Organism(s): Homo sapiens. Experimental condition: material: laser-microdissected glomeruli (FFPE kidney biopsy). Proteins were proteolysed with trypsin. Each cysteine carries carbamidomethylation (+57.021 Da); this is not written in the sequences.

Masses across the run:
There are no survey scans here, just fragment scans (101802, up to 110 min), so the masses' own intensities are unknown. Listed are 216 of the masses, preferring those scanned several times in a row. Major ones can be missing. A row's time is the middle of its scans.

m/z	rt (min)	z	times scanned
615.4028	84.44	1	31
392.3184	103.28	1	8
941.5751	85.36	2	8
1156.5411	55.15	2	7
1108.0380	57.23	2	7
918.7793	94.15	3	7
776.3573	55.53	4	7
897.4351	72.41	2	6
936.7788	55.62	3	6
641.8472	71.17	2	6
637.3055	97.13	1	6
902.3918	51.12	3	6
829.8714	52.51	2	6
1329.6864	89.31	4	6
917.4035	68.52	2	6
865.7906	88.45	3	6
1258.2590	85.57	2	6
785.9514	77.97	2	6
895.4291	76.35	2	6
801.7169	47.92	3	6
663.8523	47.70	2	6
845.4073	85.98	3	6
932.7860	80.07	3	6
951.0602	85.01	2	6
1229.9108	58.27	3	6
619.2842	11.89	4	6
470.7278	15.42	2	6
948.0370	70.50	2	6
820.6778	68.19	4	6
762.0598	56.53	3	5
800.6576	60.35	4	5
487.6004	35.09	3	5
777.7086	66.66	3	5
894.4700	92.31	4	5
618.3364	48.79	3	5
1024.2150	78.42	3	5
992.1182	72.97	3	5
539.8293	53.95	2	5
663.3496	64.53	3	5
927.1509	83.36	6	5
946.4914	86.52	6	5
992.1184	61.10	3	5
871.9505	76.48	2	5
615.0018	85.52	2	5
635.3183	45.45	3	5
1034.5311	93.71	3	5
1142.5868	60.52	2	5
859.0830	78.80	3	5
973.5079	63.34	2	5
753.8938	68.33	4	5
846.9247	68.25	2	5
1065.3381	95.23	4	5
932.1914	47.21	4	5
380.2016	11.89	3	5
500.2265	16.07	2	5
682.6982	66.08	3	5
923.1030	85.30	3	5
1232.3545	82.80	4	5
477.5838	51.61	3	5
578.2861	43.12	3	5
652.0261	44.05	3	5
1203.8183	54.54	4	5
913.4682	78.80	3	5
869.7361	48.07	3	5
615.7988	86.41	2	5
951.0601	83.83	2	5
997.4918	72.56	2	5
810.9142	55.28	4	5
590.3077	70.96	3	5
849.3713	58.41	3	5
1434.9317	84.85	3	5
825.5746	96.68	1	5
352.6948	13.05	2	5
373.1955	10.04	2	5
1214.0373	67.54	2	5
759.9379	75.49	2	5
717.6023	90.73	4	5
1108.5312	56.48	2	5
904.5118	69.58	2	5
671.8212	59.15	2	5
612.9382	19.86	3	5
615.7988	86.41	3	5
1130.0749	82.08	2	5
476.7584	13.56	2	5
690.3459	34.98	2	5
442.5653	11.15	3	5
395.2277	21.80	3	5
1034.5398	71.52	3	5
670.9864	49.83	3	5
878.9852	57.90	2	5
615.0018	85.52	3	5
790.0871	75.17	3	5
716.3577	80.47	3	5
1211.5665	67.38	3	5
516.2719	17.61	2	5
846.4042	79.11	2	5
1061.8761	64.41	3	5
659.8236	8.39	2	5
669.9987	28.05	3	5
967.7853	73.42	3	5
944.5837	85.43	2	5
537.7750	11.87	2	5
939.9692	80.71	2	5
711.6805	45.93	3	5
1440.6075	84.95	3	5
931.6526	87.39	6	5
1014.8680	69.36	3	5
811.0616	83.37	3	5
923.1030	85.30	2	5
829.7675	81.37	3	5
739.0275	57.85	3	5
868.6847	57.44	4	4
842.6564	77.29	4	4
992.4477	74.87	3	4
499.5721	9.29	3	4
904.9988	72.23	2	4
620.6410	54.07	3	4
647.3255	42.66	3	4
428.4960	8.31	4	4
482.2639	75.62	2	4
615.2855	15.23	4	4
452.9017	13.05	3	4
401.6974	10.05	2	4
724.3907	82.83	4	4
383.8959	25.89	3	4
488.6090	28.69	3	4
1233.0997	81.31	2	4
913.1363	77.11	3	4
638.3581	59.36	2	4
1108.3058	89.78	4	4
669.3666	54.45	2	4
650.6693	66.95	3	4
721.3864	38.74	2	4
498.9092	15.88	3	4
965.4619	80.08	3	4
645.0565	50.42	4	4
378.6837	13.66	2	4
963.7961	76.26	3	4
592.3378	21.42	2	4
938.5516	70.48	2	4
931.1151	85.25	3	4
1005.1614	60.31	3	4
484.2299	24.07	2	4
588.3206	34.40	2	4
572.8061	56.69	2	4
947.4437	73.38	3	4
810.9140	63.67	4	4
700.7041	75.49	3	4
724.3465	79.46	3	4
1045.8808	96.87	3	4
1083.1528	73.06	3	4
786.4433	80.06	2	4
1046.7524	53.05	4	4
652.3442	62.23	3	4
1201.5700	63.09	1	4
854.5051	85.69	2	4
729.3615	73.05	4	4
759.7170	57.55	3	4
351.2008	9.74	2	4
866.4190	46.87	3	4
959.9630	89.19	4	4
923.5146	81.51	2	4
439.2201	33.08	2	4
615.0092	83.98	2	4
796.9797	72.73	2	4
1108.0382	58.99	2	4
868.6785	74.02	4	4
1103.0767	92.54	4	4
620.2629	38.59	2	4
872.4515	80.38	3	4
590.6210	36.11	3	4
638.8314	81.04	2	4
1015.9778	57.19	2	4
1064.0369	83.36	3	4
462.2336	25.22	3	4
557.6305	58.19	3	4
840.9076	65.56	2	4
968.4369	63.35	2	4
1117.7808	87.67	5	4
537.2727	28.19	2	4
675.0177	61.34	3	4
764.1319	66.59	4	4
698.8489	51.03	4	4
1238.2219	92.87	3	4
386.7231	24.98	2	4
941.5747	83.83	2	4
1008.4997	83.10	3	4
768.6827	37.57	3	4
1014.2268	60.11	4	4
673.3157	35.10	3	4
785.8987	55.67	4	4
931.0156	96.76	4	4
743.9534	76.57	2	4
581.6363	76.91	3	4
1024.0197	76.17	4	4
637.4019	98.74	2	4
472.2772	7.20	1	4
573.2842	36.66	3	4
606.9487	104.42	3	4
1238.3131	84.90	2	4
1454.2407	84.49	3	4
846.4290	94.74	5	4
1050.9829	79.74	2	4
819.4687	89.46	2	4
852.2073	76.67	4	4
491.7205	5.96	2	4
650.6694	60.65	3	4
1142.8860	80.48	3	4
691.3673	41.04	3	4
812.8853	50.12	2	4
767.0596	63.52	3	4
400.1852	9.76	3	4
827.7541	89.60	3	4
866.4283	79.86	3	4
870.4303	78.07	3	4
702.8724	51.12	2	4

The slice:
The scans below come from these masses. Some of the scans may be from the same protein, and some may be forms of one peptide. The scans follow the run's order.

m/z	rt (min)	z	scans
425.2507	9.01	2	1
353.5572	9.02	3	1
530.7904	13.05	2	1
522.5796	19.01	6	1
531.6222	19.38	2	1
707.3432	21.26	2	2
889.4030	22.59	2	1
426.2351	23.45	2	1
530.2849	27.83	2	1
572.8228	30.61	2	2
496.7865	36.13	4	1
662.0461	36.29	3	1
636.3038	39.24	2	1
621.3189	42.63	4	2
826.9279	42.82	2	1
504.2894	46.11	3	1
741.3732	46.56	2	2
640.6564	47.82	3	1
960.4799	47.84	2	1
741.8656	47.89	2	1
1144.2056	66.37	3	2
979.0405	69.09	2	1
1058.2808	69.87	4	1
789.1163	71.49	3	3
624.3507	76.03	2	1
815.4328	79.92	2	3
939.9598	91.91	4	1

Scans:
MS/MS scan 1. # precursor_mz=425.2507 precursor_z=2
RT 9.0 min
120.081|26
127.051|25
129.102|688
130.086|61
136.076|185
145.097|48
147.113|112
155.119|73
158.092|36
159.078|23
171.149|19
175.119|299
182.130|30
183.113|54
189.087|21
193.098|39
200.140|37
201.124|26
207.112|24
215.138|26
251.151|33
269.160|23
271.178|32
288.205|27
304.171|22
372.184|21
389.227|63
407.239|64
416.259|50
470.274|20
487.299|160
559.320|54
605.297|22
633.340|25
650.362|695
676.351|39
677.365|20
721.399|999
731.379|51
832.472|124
Shortlist:
1. KAYAQIR: firm, 99%
From: Alpha-aminoadipic semialdehyde dehydrogenase (ALDH7A1, P49419)
Marked peaks:
136.076 → imm Y
158.092 → y1-NH3
175.119 → y1
182.130 → b2-H2O
183.113 → b2-NH3
200.140 → b2
271.178 → y2-NH3
288.205 → y2
416.259 → y3
470.274 → y4-NH3
487.299 → y4
633.340 → y5-NH3
650.362 → y5
721.399 → y6

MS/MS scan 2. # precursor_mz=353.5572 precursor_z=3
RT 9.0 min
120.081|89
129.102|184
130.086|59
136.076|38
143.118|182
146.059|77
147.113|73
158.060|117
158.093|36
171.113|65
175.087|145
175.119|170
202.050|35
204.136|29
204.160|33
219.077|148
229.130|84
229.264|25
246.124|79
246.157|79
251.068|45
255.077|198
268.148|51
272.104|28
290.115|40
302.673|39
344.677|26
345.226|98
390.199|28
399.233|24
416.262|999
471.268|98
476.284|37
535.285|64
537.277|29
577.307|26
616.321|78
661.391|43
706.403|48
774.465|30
Shortlist:
1. KGVITVK[+14.0157]DGK: speculative, 30%
From: 60 kDa heat shock protein, mitochondrial (HSPD1, P10809), if the peptide is right
Marked peaks:
129.102 → y1-H2O
130.086 → y1-NH3
147.113 → y1
204.136 → y2
661.391 → y6
774.465 → y7

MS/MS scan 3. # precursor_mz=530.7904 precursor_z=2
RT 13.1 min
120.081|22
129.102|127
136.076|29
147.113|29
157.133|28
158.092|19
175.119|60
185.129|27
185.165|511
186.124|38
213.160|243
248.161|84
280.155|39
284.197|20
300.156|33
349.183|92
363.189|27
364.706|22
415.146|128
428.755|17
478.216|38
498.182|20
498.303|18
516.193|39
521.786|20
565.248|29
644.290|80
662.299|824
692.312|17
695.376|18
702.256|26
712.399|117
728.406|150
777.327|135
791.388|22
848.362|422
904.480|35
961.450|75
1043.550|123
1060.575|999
Shortlist:
1. RLVEVDSSR: good, 90%
From: Lamin-B2 (LMNB2, Q03252)
Marked peaks:
158.092 → y1-NH3
175.119 → y1
349.183 → y3
498.303 → b4
521.786 → precursor-H2O(2+)
695.376 → b6-NH3
712.399 → b6
791.388 → y7
904.480 → y8
1060.575 → precursor
Another precursor seems to contribute: VLADPSDDTK [z=2] - y1 147.113, b2 213.160, y2 248.161, b3 284.197, y3 363.189, y4 478.216, y5 565.248, y6 662.299, y7 777.327, y8 848.362, y9 961.450

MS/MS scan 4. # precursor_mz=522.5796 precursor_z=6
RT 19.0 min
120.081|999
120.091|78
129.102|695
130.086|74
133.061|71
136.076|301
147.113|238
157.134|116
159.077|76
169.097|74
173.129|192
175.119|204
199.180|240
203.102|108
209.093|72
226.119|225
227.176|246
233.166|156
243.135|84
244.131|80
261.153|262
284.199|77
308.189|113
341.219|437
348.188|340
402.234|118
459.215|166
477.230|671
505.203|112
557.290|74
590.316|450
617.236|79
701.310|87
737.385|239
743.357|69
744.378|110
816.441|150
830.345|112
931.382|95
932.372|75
Shortlist: no peptide assigned

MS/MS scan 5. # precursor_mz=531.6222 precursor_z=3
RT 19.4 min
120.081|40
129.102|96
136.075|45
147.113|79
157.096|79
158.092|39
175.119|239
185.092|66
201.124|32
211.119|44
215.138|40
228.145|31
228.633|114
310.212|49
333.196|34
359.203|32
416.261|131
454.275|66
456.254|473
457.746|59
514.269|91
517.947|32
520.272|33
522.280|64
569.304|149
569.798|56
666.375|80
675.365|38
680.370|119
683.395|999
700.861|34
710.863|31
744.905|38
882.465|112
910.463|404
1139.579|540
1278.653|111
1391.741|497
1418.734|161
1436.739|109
Shortlist:
1. SPLRPETEARPPSR: firm, 99%
From: Isoform 2 of Synaptopodin (SYNPO, Q8N3V7-2)
Marked peaks:
157.096 → a2
158.092 → y1-NH3
175.119 → y1
185.092 → b2
228.145 → internal AR
228.633 → y4(2+)
333.196 → y6-H2O(2+)
359.203 → y3
454.275 → b4
456.254 → y4
569.304 → b10(2+)
666.375 → y6-NH3
680.370 → b6
683.395 → y6
700.861 → b13-H2O(2+)
744.905 → y13-NH3(2+)
882.465 → a8
910.463 → b8
1139.579 → y10
1278.653 → y11-NH3
1391.741 → y12-NH3
1418.734 → b13

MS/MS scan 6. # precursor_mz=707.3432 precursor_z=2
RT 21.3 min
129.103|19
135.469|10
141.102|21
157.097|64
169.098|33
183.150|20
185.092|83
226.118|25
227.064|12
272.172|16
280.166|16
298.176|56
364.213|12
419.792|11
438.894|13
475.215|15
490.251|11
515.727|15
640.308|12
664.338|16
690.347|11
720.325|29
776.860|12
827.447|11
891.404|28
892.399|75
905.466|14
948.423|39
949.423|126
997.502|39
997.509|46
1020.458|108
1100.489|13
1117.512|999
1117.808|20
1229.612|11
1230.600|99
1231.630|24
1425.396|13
Shortlist:
1. SPLPAGPSSCTSPR: good, 90%
From: Isoform 2 of Synaptopodin (SYNPO, Q8N3V7-2)
Marked peaks:
157.097 → a2
185.092 → b2
272.172 → y2
280.166 → b3-H2O
298.176 → b3
891.404 → y8
948.423 → y9
1229.612 → y12

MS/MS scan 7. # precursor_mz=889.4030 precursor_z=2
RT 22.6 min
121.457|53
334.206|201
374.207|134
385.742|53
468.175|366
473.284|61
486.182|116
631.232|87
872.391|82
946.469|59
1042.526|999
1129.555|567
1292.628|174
Shortlist:
1. [-17.0265]-QSEGTYSPSQQEVAGAR: good, 90%
From: Protein crumbs homolog 2 (CRB2, Q5IJ48)
Marked peaks:
468.175 → b5-H2O
473.284 → y5
486.182 → b5
631.232 → b6-H2O
1042.526 → y10
1129.555 → y11
1292.628 → y12

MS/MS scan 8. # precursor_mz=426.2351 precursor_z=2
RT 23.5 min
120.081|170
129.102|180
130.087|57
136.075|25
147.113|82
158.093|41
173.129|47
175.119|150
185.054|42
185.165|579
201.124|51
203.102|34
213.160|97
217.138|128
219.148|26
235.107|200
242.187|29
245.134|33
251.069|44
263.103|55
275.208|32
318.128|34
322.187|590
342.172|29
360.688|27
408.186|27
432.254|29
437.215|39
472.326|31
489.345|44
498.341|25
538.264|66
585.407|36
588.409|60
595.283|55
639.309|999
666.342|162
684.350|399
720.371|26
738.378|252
Shortlist:
1. IVTTDFR: firm, 99%
From: Lysosomal Pro-X carboxypeptidase (PRCP, P42785)
Marked peaks:
120.081 → imm F
158.093 → y1-NH3
173.129 → internal VT-CO
175.119 → y1
185.165 → a2
201.124 → internal VT
203.102 → internal TT
213.160 → b2
235.107 → internal DF-CO
263.103 → internal DF
318.128 → internal TTD
322.187 → y2
360.688 → y6-H2O(2+)
437.215 → y3
538.264 → y4
639.309 → y5
720.371 → y6-H2O
738.378 → y6

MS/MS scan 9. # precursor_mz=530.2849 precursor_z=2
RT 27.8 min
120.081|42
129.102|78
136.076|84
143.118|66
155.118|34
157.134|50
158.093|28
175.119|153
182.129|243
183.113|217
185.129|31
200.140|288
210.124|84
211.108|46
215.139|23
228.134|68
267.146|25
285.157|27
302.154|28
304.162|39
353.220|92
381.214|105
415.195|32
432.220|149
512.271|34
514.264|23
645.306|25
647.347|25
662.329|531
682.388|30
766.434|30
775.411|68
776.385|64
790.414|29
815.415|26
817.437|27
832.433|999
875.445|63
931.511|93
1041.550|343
Shortlist:
1. QVGLMVQER: firm, 99%
From: Alpha-aminoadipic semialdehyde dehydrogenase (ALDH7A1, P49419)
Marked peaks:
158.093 → y1-NH3
175.119 → y1
200.140 → a2
210.124 → b2-H2O
211.108 → b2-NH3
228.134 → b2
267.146 → b3-H2O
285.157 → b3
302.154 → internal GLM
304.162 → y2
381.214 → b4-NH3
415.195 → y3-NH3
432.220 → y3
514.264 → y4-NH3
645.306 → y5-NH3
662.329 → y5
775.411 → y6
815.415 → y7-NH3
832.433 → y7
931.511 → y8

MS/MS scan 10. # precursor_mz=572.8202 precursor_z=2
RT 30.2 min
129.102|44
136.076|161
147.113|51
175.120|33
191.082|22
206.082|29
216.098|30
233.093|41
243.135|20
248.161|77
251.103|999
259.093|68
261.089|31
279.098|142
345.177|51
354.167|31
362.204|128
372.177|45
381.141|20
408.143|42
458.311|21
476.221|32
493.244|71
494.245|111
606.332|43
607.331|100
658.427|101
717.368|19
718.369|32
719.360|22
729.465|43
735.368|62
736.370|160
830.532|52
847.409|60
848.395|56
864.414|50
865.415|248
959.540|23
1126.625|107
Shortlist:
1. QGETASLVIAR: good, 90%
From: Partitioning defective 3 homolog B (PARD3B, Q8TEW8)
Marked peaks:
175.120 → y1
458.311 → y4
658.427 → y6
729.465 → y7

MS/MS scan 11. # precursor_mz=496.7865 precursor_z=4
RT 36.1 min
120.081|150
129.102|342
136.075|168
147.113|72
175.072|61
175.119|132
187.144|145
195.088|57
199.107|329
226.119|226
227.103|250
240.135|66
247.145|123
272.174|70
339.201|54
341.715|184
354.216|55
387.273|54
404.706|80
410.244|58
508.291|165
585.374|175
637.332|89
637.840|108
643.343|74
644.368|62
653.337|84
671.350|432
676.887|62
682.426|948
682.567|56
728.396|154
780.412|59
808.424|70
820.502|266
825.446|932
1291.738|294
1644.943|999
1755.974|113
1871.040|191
Shortlist:
1. IPEPQKPQLKPPEDIVR: good, 90%
From: Tight junction protein 1 (TJP1, Q07157)
Marked peaks:
175.119 → y1
339.201 → internal PQL
354.216 → internal PQK
387.273 → y3
728.396 → y6
808.424 → y7-NH3
825.446 → y7
1291.738 → y11
1644.943 → y14
1755.974 → y15-H2O
1871.040 → y16
Another precursor seems to contribute: HGSIIYHPSLLPR [z=3] - b2 195.088, y2 272.174, b5 508.291, y5 585.374, b6 671.350, y6 682.426

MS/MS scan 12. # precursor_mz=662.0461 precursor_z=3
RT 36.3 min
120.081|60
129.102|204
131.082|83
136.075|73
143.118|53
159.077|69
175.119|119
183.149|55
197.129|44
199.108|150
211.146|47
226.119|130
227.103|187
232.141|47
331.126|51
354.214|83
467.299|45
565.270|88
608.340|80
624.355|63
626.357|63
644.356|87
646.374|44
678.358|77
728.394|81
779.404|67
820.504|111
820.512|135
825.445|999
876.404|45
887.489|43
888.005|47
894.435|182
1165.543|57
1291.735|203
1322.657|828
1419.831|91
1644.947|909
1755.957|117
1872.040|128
The same neutral mass as scan 11, at another charge and at about the same time. The peaks in common include scan 11's y1, y6, y7, y11 and y14.
Shortlist:
1. IPEPQKPQLKPPEDIVR: good, 90%
From: Tight junction protein 1 (TJP1, Q07157)
Marked peaks:
175.119 → y1
183.149 → a2
199.108 → internal PE-CO
211.146 → b2
226.119 → internal PQ
227.103 → internal PE
354.214 → internal PQK
467.299 → internal KPQL
624.355 → y16(3+)
646.374 → y11(2+)
728.394 → y6
825.445 → y7
887.489 → y15(2+)
1291.735 → y11
1419.831 → y12
1644.947 → y14
1755.957 → y15-H2O
Another precursor seems to contribute: SAGDVDTLAFDGR [z=2] - b2 159.077, y2 232.141, b4 331.126, y5 565.270, y6 678.358, y7 779.404, y8 894.435, y11 1165.543

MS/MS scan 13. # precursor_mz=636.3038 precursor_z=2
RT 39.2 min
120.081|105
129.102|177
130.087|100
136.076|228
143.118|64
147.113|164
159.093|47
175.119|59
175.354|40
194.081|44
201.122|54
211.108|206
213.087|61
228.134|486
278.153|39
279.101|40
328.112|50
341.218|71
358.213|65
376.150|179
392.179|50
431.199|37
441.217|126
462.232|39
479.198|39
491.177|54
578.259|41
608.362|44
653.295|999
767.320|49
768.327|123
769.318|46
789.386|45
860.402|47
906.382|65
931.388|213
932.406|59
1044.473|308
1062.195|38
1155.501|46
Shortlist:
1. VQLYDPDYMK: firm, 99%
From: Cytochrome P450 4A11 (CYP4A11, Q02928) (or a close relative)
Marked peaks:
129.102 → y1-H2O
130.087 → y1-NH3
136.076 → imm Y
147.113 → y1
211.108 → b2-NH3
213.087 → internal DP
228.134 → b2
278.153 → y2
328.112 → internal DPD
341.218 → b3
376.150 → y6-NH3(2+)
392.179 → internal LYD
441.217 → y3
491.177 → internal YDPD
578.259 → y9-NH3(2+)
653.295 → y5
768.327 → y6
931.388 → y7
1044.473 → y8
1155.501 → y9-NH3

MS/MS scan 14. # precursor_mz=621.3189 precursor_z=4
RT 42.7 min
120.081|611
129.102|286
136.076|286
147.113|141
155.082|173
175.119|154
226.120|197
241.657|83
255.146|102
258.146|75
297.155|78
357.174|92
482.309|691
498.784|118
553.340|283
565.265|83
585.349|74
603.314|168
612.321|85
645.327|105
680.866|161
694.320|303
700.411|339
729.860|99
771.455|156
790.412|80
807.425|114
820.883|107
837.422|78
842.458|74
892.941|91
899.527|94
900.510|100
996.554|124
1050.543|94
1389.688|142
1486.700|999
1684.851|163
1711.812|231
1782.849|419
Shortlist:
1. MRS[+79.9663]PQPARPGSAAVPGAAFAPIPR: fair, 75%
2. MRSPQPARPGS[+79.9663]AAVPGAAFAPIPR: speculative, 5%
The fragments leave the site open.
From: Isoform 2 of Synaptopodin (SYNPO, Q8N3V7-2), if the peptide is right
Marked peaks, assuming the first:
120.081 → imm F
155.082 → internal PG
175.119 → y1
226.120 → internal PQ
241.657 → y4(2+)
255.146 → y2-NH3
297.155 → internal QPA
357.174 → b3-H3PO4
482.309 → y4
498.784 → y10(2+)
553.340 → y5
645.327 → b13-H3PO4(2+)
694.320 → b13(2+)
700.411 → y6
771.455 → y7
807.425 → b17-H3PO4(2+)
820.883 → b16(2+)
899.527 → y9
996.554 → y10
1486.700 → b14
1684.851 → b18-H3PO4
1711.812 → b17
1782.849 → b18

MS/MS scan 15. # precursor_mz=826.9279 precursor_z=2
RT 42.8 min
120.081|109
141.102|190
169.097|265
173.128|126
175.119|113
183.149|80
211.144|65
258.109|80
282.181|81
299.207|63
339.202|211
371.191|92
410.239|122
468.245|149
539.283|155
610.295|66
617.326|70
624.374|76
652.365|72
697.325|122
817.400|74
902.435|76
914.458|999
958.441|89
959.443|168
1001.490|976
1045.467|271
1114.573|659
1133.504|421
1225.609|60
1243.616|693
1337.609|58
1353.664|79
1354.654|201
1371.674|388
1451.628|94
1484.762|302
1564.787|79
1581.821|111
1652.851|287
Shortlist:
1. APLQELSPAEEEALR: firm, 99%
From: 4-hydroxy-2-oxoglutarate aldolase, mitochondrial (HOGA1, Q86XE5)
Marked peaks:
141.102 → a2
169.097 → b2
175.119 → y1
183.149 → internal PL-CO
211.144 → internal PL
258.109 → internal QE
282.181 → b3
339.202 → internal PLQ
371.191 → internal LQE
410.239 → b4
468.245 → internal PLQE
539.283 → b5
617.326 → y5
624.374 → a6
652.365 → b6
817.400 → y7
914.458 → y8
1001.490 → y9
1114.573 → y10
1225.609 → y11-H2O
1243.616 → y11
1353.664 → y12-H2O
1354.654 → y12-NH3
1371.674 → y12
1484.762 → y13
1564.787 → y14-NH3
1581.821 → y14
1652.851 → precursor

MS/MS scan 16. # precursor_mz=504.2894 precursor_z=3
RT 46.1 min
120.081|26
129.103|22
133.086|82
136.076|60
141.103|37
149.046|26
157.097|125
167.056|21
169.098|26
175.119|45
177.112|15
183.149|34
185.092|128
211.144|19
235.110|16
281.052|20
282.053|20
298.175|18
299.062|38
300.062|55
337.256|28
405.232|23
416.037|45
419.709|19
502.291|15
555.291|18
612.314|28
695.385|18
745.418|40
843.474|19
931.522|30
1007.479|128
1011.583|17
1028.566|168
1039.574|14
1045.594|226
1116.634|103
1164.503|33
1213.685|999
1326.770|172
Shortlist:
1. SPLPAPPRPFLYR: firm, 99%
From: Isoform 2 of Synaptopodin (SYNPO, Q8N3V7-2)
Marked peaks:
120.081 → imm F
136.076 → imm Y
141.103 → internal PA-CO
157.097 → a2
169.098 → internal PA
175.119 → y1
183.149 → internal PL-CO
185.092 → b2
211.144 → internal PL
298.175 → b3
405.232 → y10(3+)
695.385 → y5
931.522 → y7-NH3
1028.566 → y8-NH3
1045.594 → y8
1116.634 → y9
1213.685 → y10
1326.770 → y11

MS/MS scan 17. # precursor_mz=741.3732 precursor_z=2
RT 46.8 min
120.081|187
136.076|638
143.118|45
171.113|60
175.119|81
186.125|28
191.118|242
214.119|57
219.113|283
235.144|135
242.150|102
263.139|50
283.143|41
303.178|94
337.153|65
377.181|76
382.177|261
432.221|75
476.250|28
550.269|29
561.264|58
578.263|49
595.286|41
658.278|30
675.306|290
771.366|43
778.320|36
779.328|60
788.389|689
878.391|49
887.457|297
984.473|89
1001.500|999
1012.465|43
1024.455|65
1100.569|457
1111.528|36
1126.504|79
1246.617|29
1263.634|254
Shortlist:
1. AFYVNVLNEEQR: firm, 99%
From: Catalase (CAT, P04040)
Marked peaks:
120.081 → imm F
136.076 → imm Y
175.119 → y1
186.125 → internal VN-CO
191.118 → a2
214.119 → internal VN
219.113 → b2
235.144 → internal YV-CO
263.139 → internal YV
303.178 → y2
377.181 → internal YVN
382.177 → b3
432.221 → y3
476.250 → internal YVNV
561.264 → y4
578.263 → b5-NH3
595.286 → b5
658.278 → y5-NH3
675.306 → y5
771.366 → y6-NH3
788.389 → y6
887.457 → y7
984.473 → y8-NH3
1001.500 → y8
1100.569 → y9
1246.617 → y10-NH3
1263.634 → y10

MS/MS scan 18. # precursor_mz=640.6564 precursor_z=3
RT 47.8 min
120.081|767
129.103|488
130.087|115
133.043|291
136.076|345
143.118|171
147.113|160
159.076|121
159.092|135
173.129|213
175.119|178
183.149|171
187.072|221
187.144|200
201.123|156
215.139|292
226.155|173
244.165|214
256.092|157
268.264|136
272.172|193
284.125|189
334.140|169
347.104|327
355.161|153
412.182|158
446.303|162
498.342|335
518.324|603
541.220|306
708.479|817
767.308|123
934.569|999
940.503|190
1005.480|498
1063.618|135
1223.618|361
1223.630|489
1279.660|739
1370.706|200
Shortlist:
1. GECVPGEQEPEPILIPR: firm, 99%
From: Protein AMBP (AMBP, P02760)
Marked peaks:
133.043 → imm C(cam)
159.076 → a2
175.119 → y1
187.072 → b2
272.172 → y2
284.125 → internal PGE
347.104 → b3
355.161 → internal QEP
412.182 → internal PGEQ
498.342 → y4
708.479 → y6
934.569 → y8
1063.618 → y9

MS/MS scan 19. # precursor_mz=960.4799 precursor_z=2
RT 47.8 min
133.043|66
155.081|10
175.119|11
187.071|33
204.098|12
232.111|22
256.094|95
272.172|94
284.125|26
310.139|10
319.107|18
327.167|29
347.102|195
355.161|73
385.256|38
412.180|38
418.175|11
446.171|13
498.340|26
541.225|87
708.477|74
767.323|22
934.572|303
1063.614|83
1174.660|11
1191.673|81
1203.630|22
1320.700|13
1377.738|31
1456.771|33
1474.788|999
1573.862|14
Same neutral mass as scan 18, at another charge and at about the same time. Recurring here: scan 18's b2, b3, y1, y2, y4, y6, y8 and y9.
Shortlist:
1. GECVPGEQEPEPILIPR: firm, 99%
From: Protein AMBP (AMBP, P02760)
Marked peaks:
133.043 → imm C(cam)
155.081 → internal PG
175.119 → y1
187.071 → b2
272.172 → y2
284.125 → internal PGE
319.107 → a3
347.102 → b3
355.161 → internal QEP
385.256 → y3
412.180 → internal PGEQ
418.175 → a4
446.171 → b4
498.340 → y4
541.225 → internal PGEQE
708.477 → y6
934.572 → y8
1063.614 → y9
1191.673 → y10
1377.738 → y12
1456.771 → y13-H2O
1474.788 → y13
1573.862 → y14

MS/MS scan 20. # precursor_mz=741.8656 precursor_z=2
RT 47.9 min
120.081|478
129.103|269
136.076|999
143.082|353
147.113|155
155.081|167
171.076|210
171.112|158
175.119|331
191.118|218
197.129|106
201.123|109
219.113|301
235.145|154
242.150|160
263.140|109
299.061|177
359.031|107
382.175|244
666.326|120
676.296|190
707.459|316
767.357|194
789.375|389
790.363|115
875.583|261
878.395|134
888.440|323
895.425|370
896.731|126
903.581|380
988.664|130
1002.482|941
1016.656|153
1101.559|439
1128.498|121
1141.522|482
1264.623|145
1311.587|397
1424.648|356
Shortlist:
1. AFYVNVLN[+0.9840]EEQR: tentative, 50%
2. AFYVNVLNEEQ[+0.9840]R: tentative, 45%
The fragments leave the site open.
From: Catalase (CAT, P04040)
Marked peaks, assuming the first:
120.081 → imm F
136.076 → imm Y
175.119 → y1
191.118 → a2
219.113 → b2
235.145 → internal YV-CO
263.140 → internal YV
382.175 → b3
676.296 → y5
789.375 → y6
888.440 → y7
1002.482 → y8
1101.559 → y9
1264.623 → y10

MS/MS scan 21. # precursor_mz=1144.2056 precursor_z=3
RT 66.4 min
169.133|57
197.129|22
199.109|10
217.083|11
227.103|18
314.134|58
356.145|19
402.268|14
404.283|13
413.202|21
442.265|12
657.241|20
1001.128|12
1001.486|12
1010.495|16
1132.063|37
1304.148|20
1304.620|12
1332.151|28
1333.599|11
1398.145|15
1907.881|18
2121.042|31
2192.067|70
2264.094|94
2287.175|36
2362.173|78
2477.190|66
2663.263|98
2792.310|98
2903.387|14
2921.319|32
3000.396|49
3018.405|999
Shortlist:
1. TDPVPEEGEDVAATISATETLSEEEQEELRR: good, 90%
From: Tumor protein D52 (TPD52, P55327)
Marked peaks:
169.133 → internal PV-CO
197.129 → internal PV
199.109 → internal PE-CO
217.083 → b2
227.103 → internal PE
314.134 → b3
356.145 → internal PEE
413.202 → b4
657.241 → internal PEEGED
1001.486 → y17-H2O(2+)
1010.495 → y17(2+)
1132.063 → y20(2+)
1304.620 → y10
1332.151 → y24(2+)
2121.042 → y18
2192.067 → y19
2362.173 → y21
2477.190 → y22
2663.263 → y24
2792.310 → y25
2921.319 → y26
3000.396 → y27-H2O
3018.405 → y27

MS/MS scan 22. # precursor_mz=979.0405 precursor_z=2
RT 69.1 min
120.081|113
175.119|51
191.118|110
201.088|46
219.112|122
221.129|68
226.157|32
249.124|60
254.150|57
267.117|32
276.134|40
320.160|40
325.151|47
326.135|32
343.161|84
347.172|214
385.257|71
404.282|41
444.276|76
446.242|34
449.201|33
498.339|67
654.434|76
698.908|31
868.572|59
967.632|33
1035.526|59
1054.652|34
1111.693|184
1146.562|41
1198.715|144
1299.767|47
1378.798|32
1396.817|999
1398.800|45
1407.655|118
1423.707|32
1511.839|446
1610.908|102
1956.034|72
Shortlist:
1. AFQVDPTSGSVTLGVLPLR: firm, 99%
From: Cadherin-16 (CDH16, O75309)
Marked peaks:
120.081 → imm F
175.119 → y1
191.118 → a2
219.112 → b2
276.134 → internal FQ
343.161 → internal QVD
347.172 → b3
385.257 → y3
446.242 → b4
498.339 → y4
654.434 → y6
698.908 → y14(2+)
868.572 → y8
967.632 → y9
1054.652 → y10
1111.693 → y11
1198.715 → y12
1299.767 → y13
1378.798 → y14-H2O
1396.817 → y14
1511.839 → y15
1610.908 → y16

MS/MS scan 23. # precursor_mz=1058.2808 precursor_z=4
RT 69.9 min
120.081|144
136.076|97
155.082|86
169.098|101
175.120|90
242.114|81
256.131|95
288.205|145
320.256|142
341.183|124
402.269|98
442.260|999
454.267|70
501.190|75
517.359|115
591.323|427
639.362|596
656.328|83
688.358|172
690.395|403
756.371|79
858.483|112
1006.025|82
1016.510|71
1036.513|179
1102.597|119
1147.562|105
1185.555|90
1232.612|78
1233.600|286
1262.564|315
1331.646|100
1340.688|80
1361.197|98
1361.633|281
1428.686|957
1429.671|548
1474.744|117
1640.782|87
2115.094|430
Shortlist:
1. [+42.0106]-AQVLHVPAPFPGTPGPASPPAFPAKDPDPPYSVETPYGYR: good, 90%
From: KN motif and ankyrin repeat domain-containing protein 2 (KANK2, Q63ZY3)
Marked peaks:
120.081 → imm F
136.076 → imm Y
175.120 → y1
242.114 → b2
256.131 → internal PGT
341.183 → b3
454.267 → b4
591.323 → b5
690.395 → b6
756.371 → y6
858.483 → b8
1102.597 → b10
1232.612 → y22(2+)
1331.646 → y11
1340.688 → b13-NH3
1428.686 → y12
1640.782 → y14

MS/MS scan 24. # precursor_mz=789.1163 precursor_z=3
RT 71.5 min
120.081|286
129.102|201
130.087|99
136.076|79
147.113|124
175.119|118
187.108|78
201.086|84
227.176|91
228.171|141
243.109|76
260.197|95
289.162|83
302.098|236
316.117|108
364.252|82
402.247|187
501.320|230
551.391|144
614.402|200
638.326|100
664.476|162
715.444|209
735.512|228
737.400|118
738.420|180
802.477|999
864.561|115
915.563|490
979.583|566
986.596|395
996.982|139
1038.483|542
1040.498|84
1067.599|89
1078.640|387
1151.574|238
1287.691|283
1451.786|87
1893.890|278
Shortlist:
1. KPLVIIAEDVDGEALSTLVLNR: firm, 99%
From: 60 kDa heat shock protein, mitochondrial (HSPD1, P10809)
Marked peaks:
175.119 → y1
201.086 → internal AE
227.176 → internal II
289.162 → y2
302.098 → internal DGE
316.117 → internal AED
402.247 → y3
501.320 → y4
551.391 → b5
614.402 → y5
664.476 → b6
715.444 → y6
735.512 → b7
802.477 → y7
864.561 → b8
915.563 → y8
979.583 → b9
986.596 → y9
1078.640 → b10
1287.691 → y12

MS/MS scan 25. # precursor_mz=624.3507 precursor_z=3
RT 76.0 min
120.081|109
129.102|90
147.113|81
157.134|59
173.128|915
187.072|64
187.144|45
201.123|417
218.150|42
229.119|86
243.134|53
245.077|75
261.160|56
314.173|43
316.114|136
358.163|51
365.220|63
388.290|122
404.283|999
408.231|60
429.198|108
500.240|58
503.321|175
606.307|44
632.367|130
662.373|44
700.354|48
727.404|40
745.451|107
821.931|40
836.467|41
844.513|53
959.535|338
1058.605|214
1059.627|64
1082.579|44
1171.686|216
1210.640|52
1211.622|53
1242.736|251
Shortlist:
1. SLADELALVDVLEDKLK: firm, 99%
From: L-lactate dehydrogenase B chain (LDHB, P07195)
Marked peaks:
129.102 → y1-H2O
147.113 → y1
173.128 → a2
187.072 → internal AD
201.123 → b2
243.134 → internal EL
245.077 → internal DE
314.173 → internal ELA
316.114 → internal ADE
358.163 → internal DEL
388.290 → y3
429.198 → internal LADE
503.321 → y4
632.367 → y5
700.354 → b7
745.451 → y6
844.513 → y7
959.535 → y8
1058.605 → y9
1171.686 → y10
1242.736 → y11

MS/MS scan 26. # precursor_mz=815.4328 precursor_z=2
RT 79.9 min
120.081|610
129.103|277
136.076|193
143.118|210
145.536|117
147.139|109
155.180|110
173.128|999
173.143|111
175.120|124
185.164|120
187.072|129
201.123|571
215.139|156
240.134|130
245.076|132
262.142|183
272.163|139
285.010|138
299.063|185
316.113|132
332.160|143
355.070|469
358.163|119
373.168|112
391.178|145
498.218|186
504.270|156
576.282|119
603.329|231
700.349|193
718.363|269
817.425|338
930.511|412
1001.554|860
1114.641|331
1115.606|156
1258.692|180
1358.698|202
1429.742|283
Against scan 25, this peptide measures about 241.18 Da lighter. Shared peaks include that scan's b2 and b7. Shifted by that mass: that scan's y4 to 262.142 (y2 here), y5 to 391.178 (y3 here), y6 to 504.270 (y4 here), y7 to 603.329 (y5 here), y8 to 718.363 (y6 here).
Shortlist:
1. SLADELALVDVLEDK: firm, 99%
From: L-lactate dehydrogenase B chain (LDHB, P07195)
Marked peaks:
129.103 → y1-H2O
173.128 → a2
187.072 → internal AD
201.123 → b2
245.076 → internal DE
262.142 → y2
272.163 → b3
316.113 → internal ADE
358.163 → internal DEL
373.168 → y3-H2O
391.178 → y3
498.218 → b5-H2O
504.270 → y4
603.329 → y5
700.349 → b7
718.363 → y6
817.425 → y7
930.511 → y8
1001.554 → y9
1114.641 → y10
1358.698 → y12
1429.742 → y13

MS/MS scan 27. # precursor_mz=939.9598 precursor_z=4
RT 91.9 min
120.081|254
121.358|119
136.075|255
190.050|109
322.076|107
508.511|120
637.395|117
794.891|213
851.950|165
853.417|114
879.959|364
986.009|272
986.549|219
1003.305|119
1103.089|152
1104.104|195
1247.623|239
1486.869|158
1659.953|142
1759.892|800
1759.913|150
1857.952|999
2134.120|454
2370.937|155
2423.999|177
Shortlist:
1. FQSSAVMALQEACEAYLVGLFEDTNLCAIHAK[+14.0157]R: speculative, 25%
2. FQSSAVMALQEACEAYLVGLFE[+14.0157]DTNLCAIHAKR: speculative, 5%
The fragments leave the site open.
From: Histone H3.1 (H3C1, P68431), if the peptide is right
Marked peaks, assuming the first:
120.081 → imm F
136.075 → imm Y
794.891 → y13(2+)
879.959 → y15(2+)
986.009 → y17(2+)
1103.089 → y19(2+)
1247.623 → y21(2+)
1857.952 → y16
2134.120 → y18

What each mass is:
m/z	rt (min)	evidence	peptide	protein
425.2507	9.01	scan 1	KAYAQIR	ALDH7A1
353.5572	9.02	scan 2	KGVITVK[+14.0157]DGK (only a guess)	HSPD1, if the peptide is right
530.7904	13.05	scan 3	RLVEVDSSR	LMNB2
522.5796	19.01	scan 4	unassigned	-
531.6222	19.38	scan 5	SPLRPETEARPPSR	SYNPO
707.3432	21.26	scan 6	SPLPAGPSSCTSPR	SYNPO
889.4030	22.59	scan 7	[-17.0265]-QSEGTYSPSQQEVAGAR	CRB2
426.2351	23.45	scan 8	IVTTDFR	PRCP
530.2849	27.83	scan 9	QVGLMVQER	ALDH7A1
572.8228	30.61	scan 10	QGETASLVIAR	PARD3B
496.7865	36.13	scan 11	IPEPQKPQLKPPEDIVR	TJP1
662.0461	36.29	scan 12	IPEPQKPQLKPPEDIVR	TJP1
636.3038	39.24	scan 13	VQLYDPDYMK	CYP4A11 (or a close relative)
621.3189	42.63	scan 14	MRS[+79.9663]PQPARPGSAAVPGAAFAPIPR (uncertain)	SYNPO, if the peptide is right
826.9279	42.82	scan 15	APLQELSPAEEEALR	HOGA1
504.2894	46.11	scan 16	SPLPAPPRPFLYR	SYNPO
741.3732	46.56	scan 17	AFYVNVLNEEQR	CAT
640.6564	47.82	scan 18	GECVPGEQEPEPILIPR	AMBP
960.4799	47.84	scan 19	GECVPGEQEPEPILIPR	AMBP
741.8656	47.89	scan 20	AFYVNVLN[+0.9840]EEQR (site uncertain)	CAT
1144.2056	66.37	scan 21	TDPVPEEGEDVAATISATETLSEEEQEELRR	TPD52
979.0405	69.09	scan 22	AFQVDPTSGSVTLGVLPLR	CDH16
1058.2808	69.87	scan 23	[+42.0106]-AQVLHVPAPFPGTPGPASPPAFPAKDPDPPYSVETPYGYR	KANK2
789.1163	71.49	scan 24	KPLVIIAEDVDGEALSTLVLNR	HSPD1
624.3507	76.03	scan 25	SLADELALVDVLEDKLK	LDHB
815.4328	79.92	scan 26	SLADELALVDVLEDK	LDHB
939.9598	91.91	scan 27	FQSSAVMALQEACEAYLVGLFEDTNLCAIHAK[+14.0157]R (only a guess)	H3C1, if the peptide is right

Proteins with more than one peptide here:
- Scans 1 and 9: 2 peptides of Alpha-aminoadipic semialdehyde dehydrogenase (ALDH7A1, P49419). These scans cover residues 281-289 and 352-358 of its 539 residues.
- Scans 5, 6 and 16: 3 peptides of Isoform 2 of Synaptopodin (SYNPO, Q8N3V7-2). These scans cover residues 738-751 and 826-852 of its 903 residues. Scan 14 may belong here too.
- Scans 25 and 26: 2 peptides of L-lactate dehydrogenase B chain (LDHB, P07195). These scans cover residues 44-60 of its 334 residues.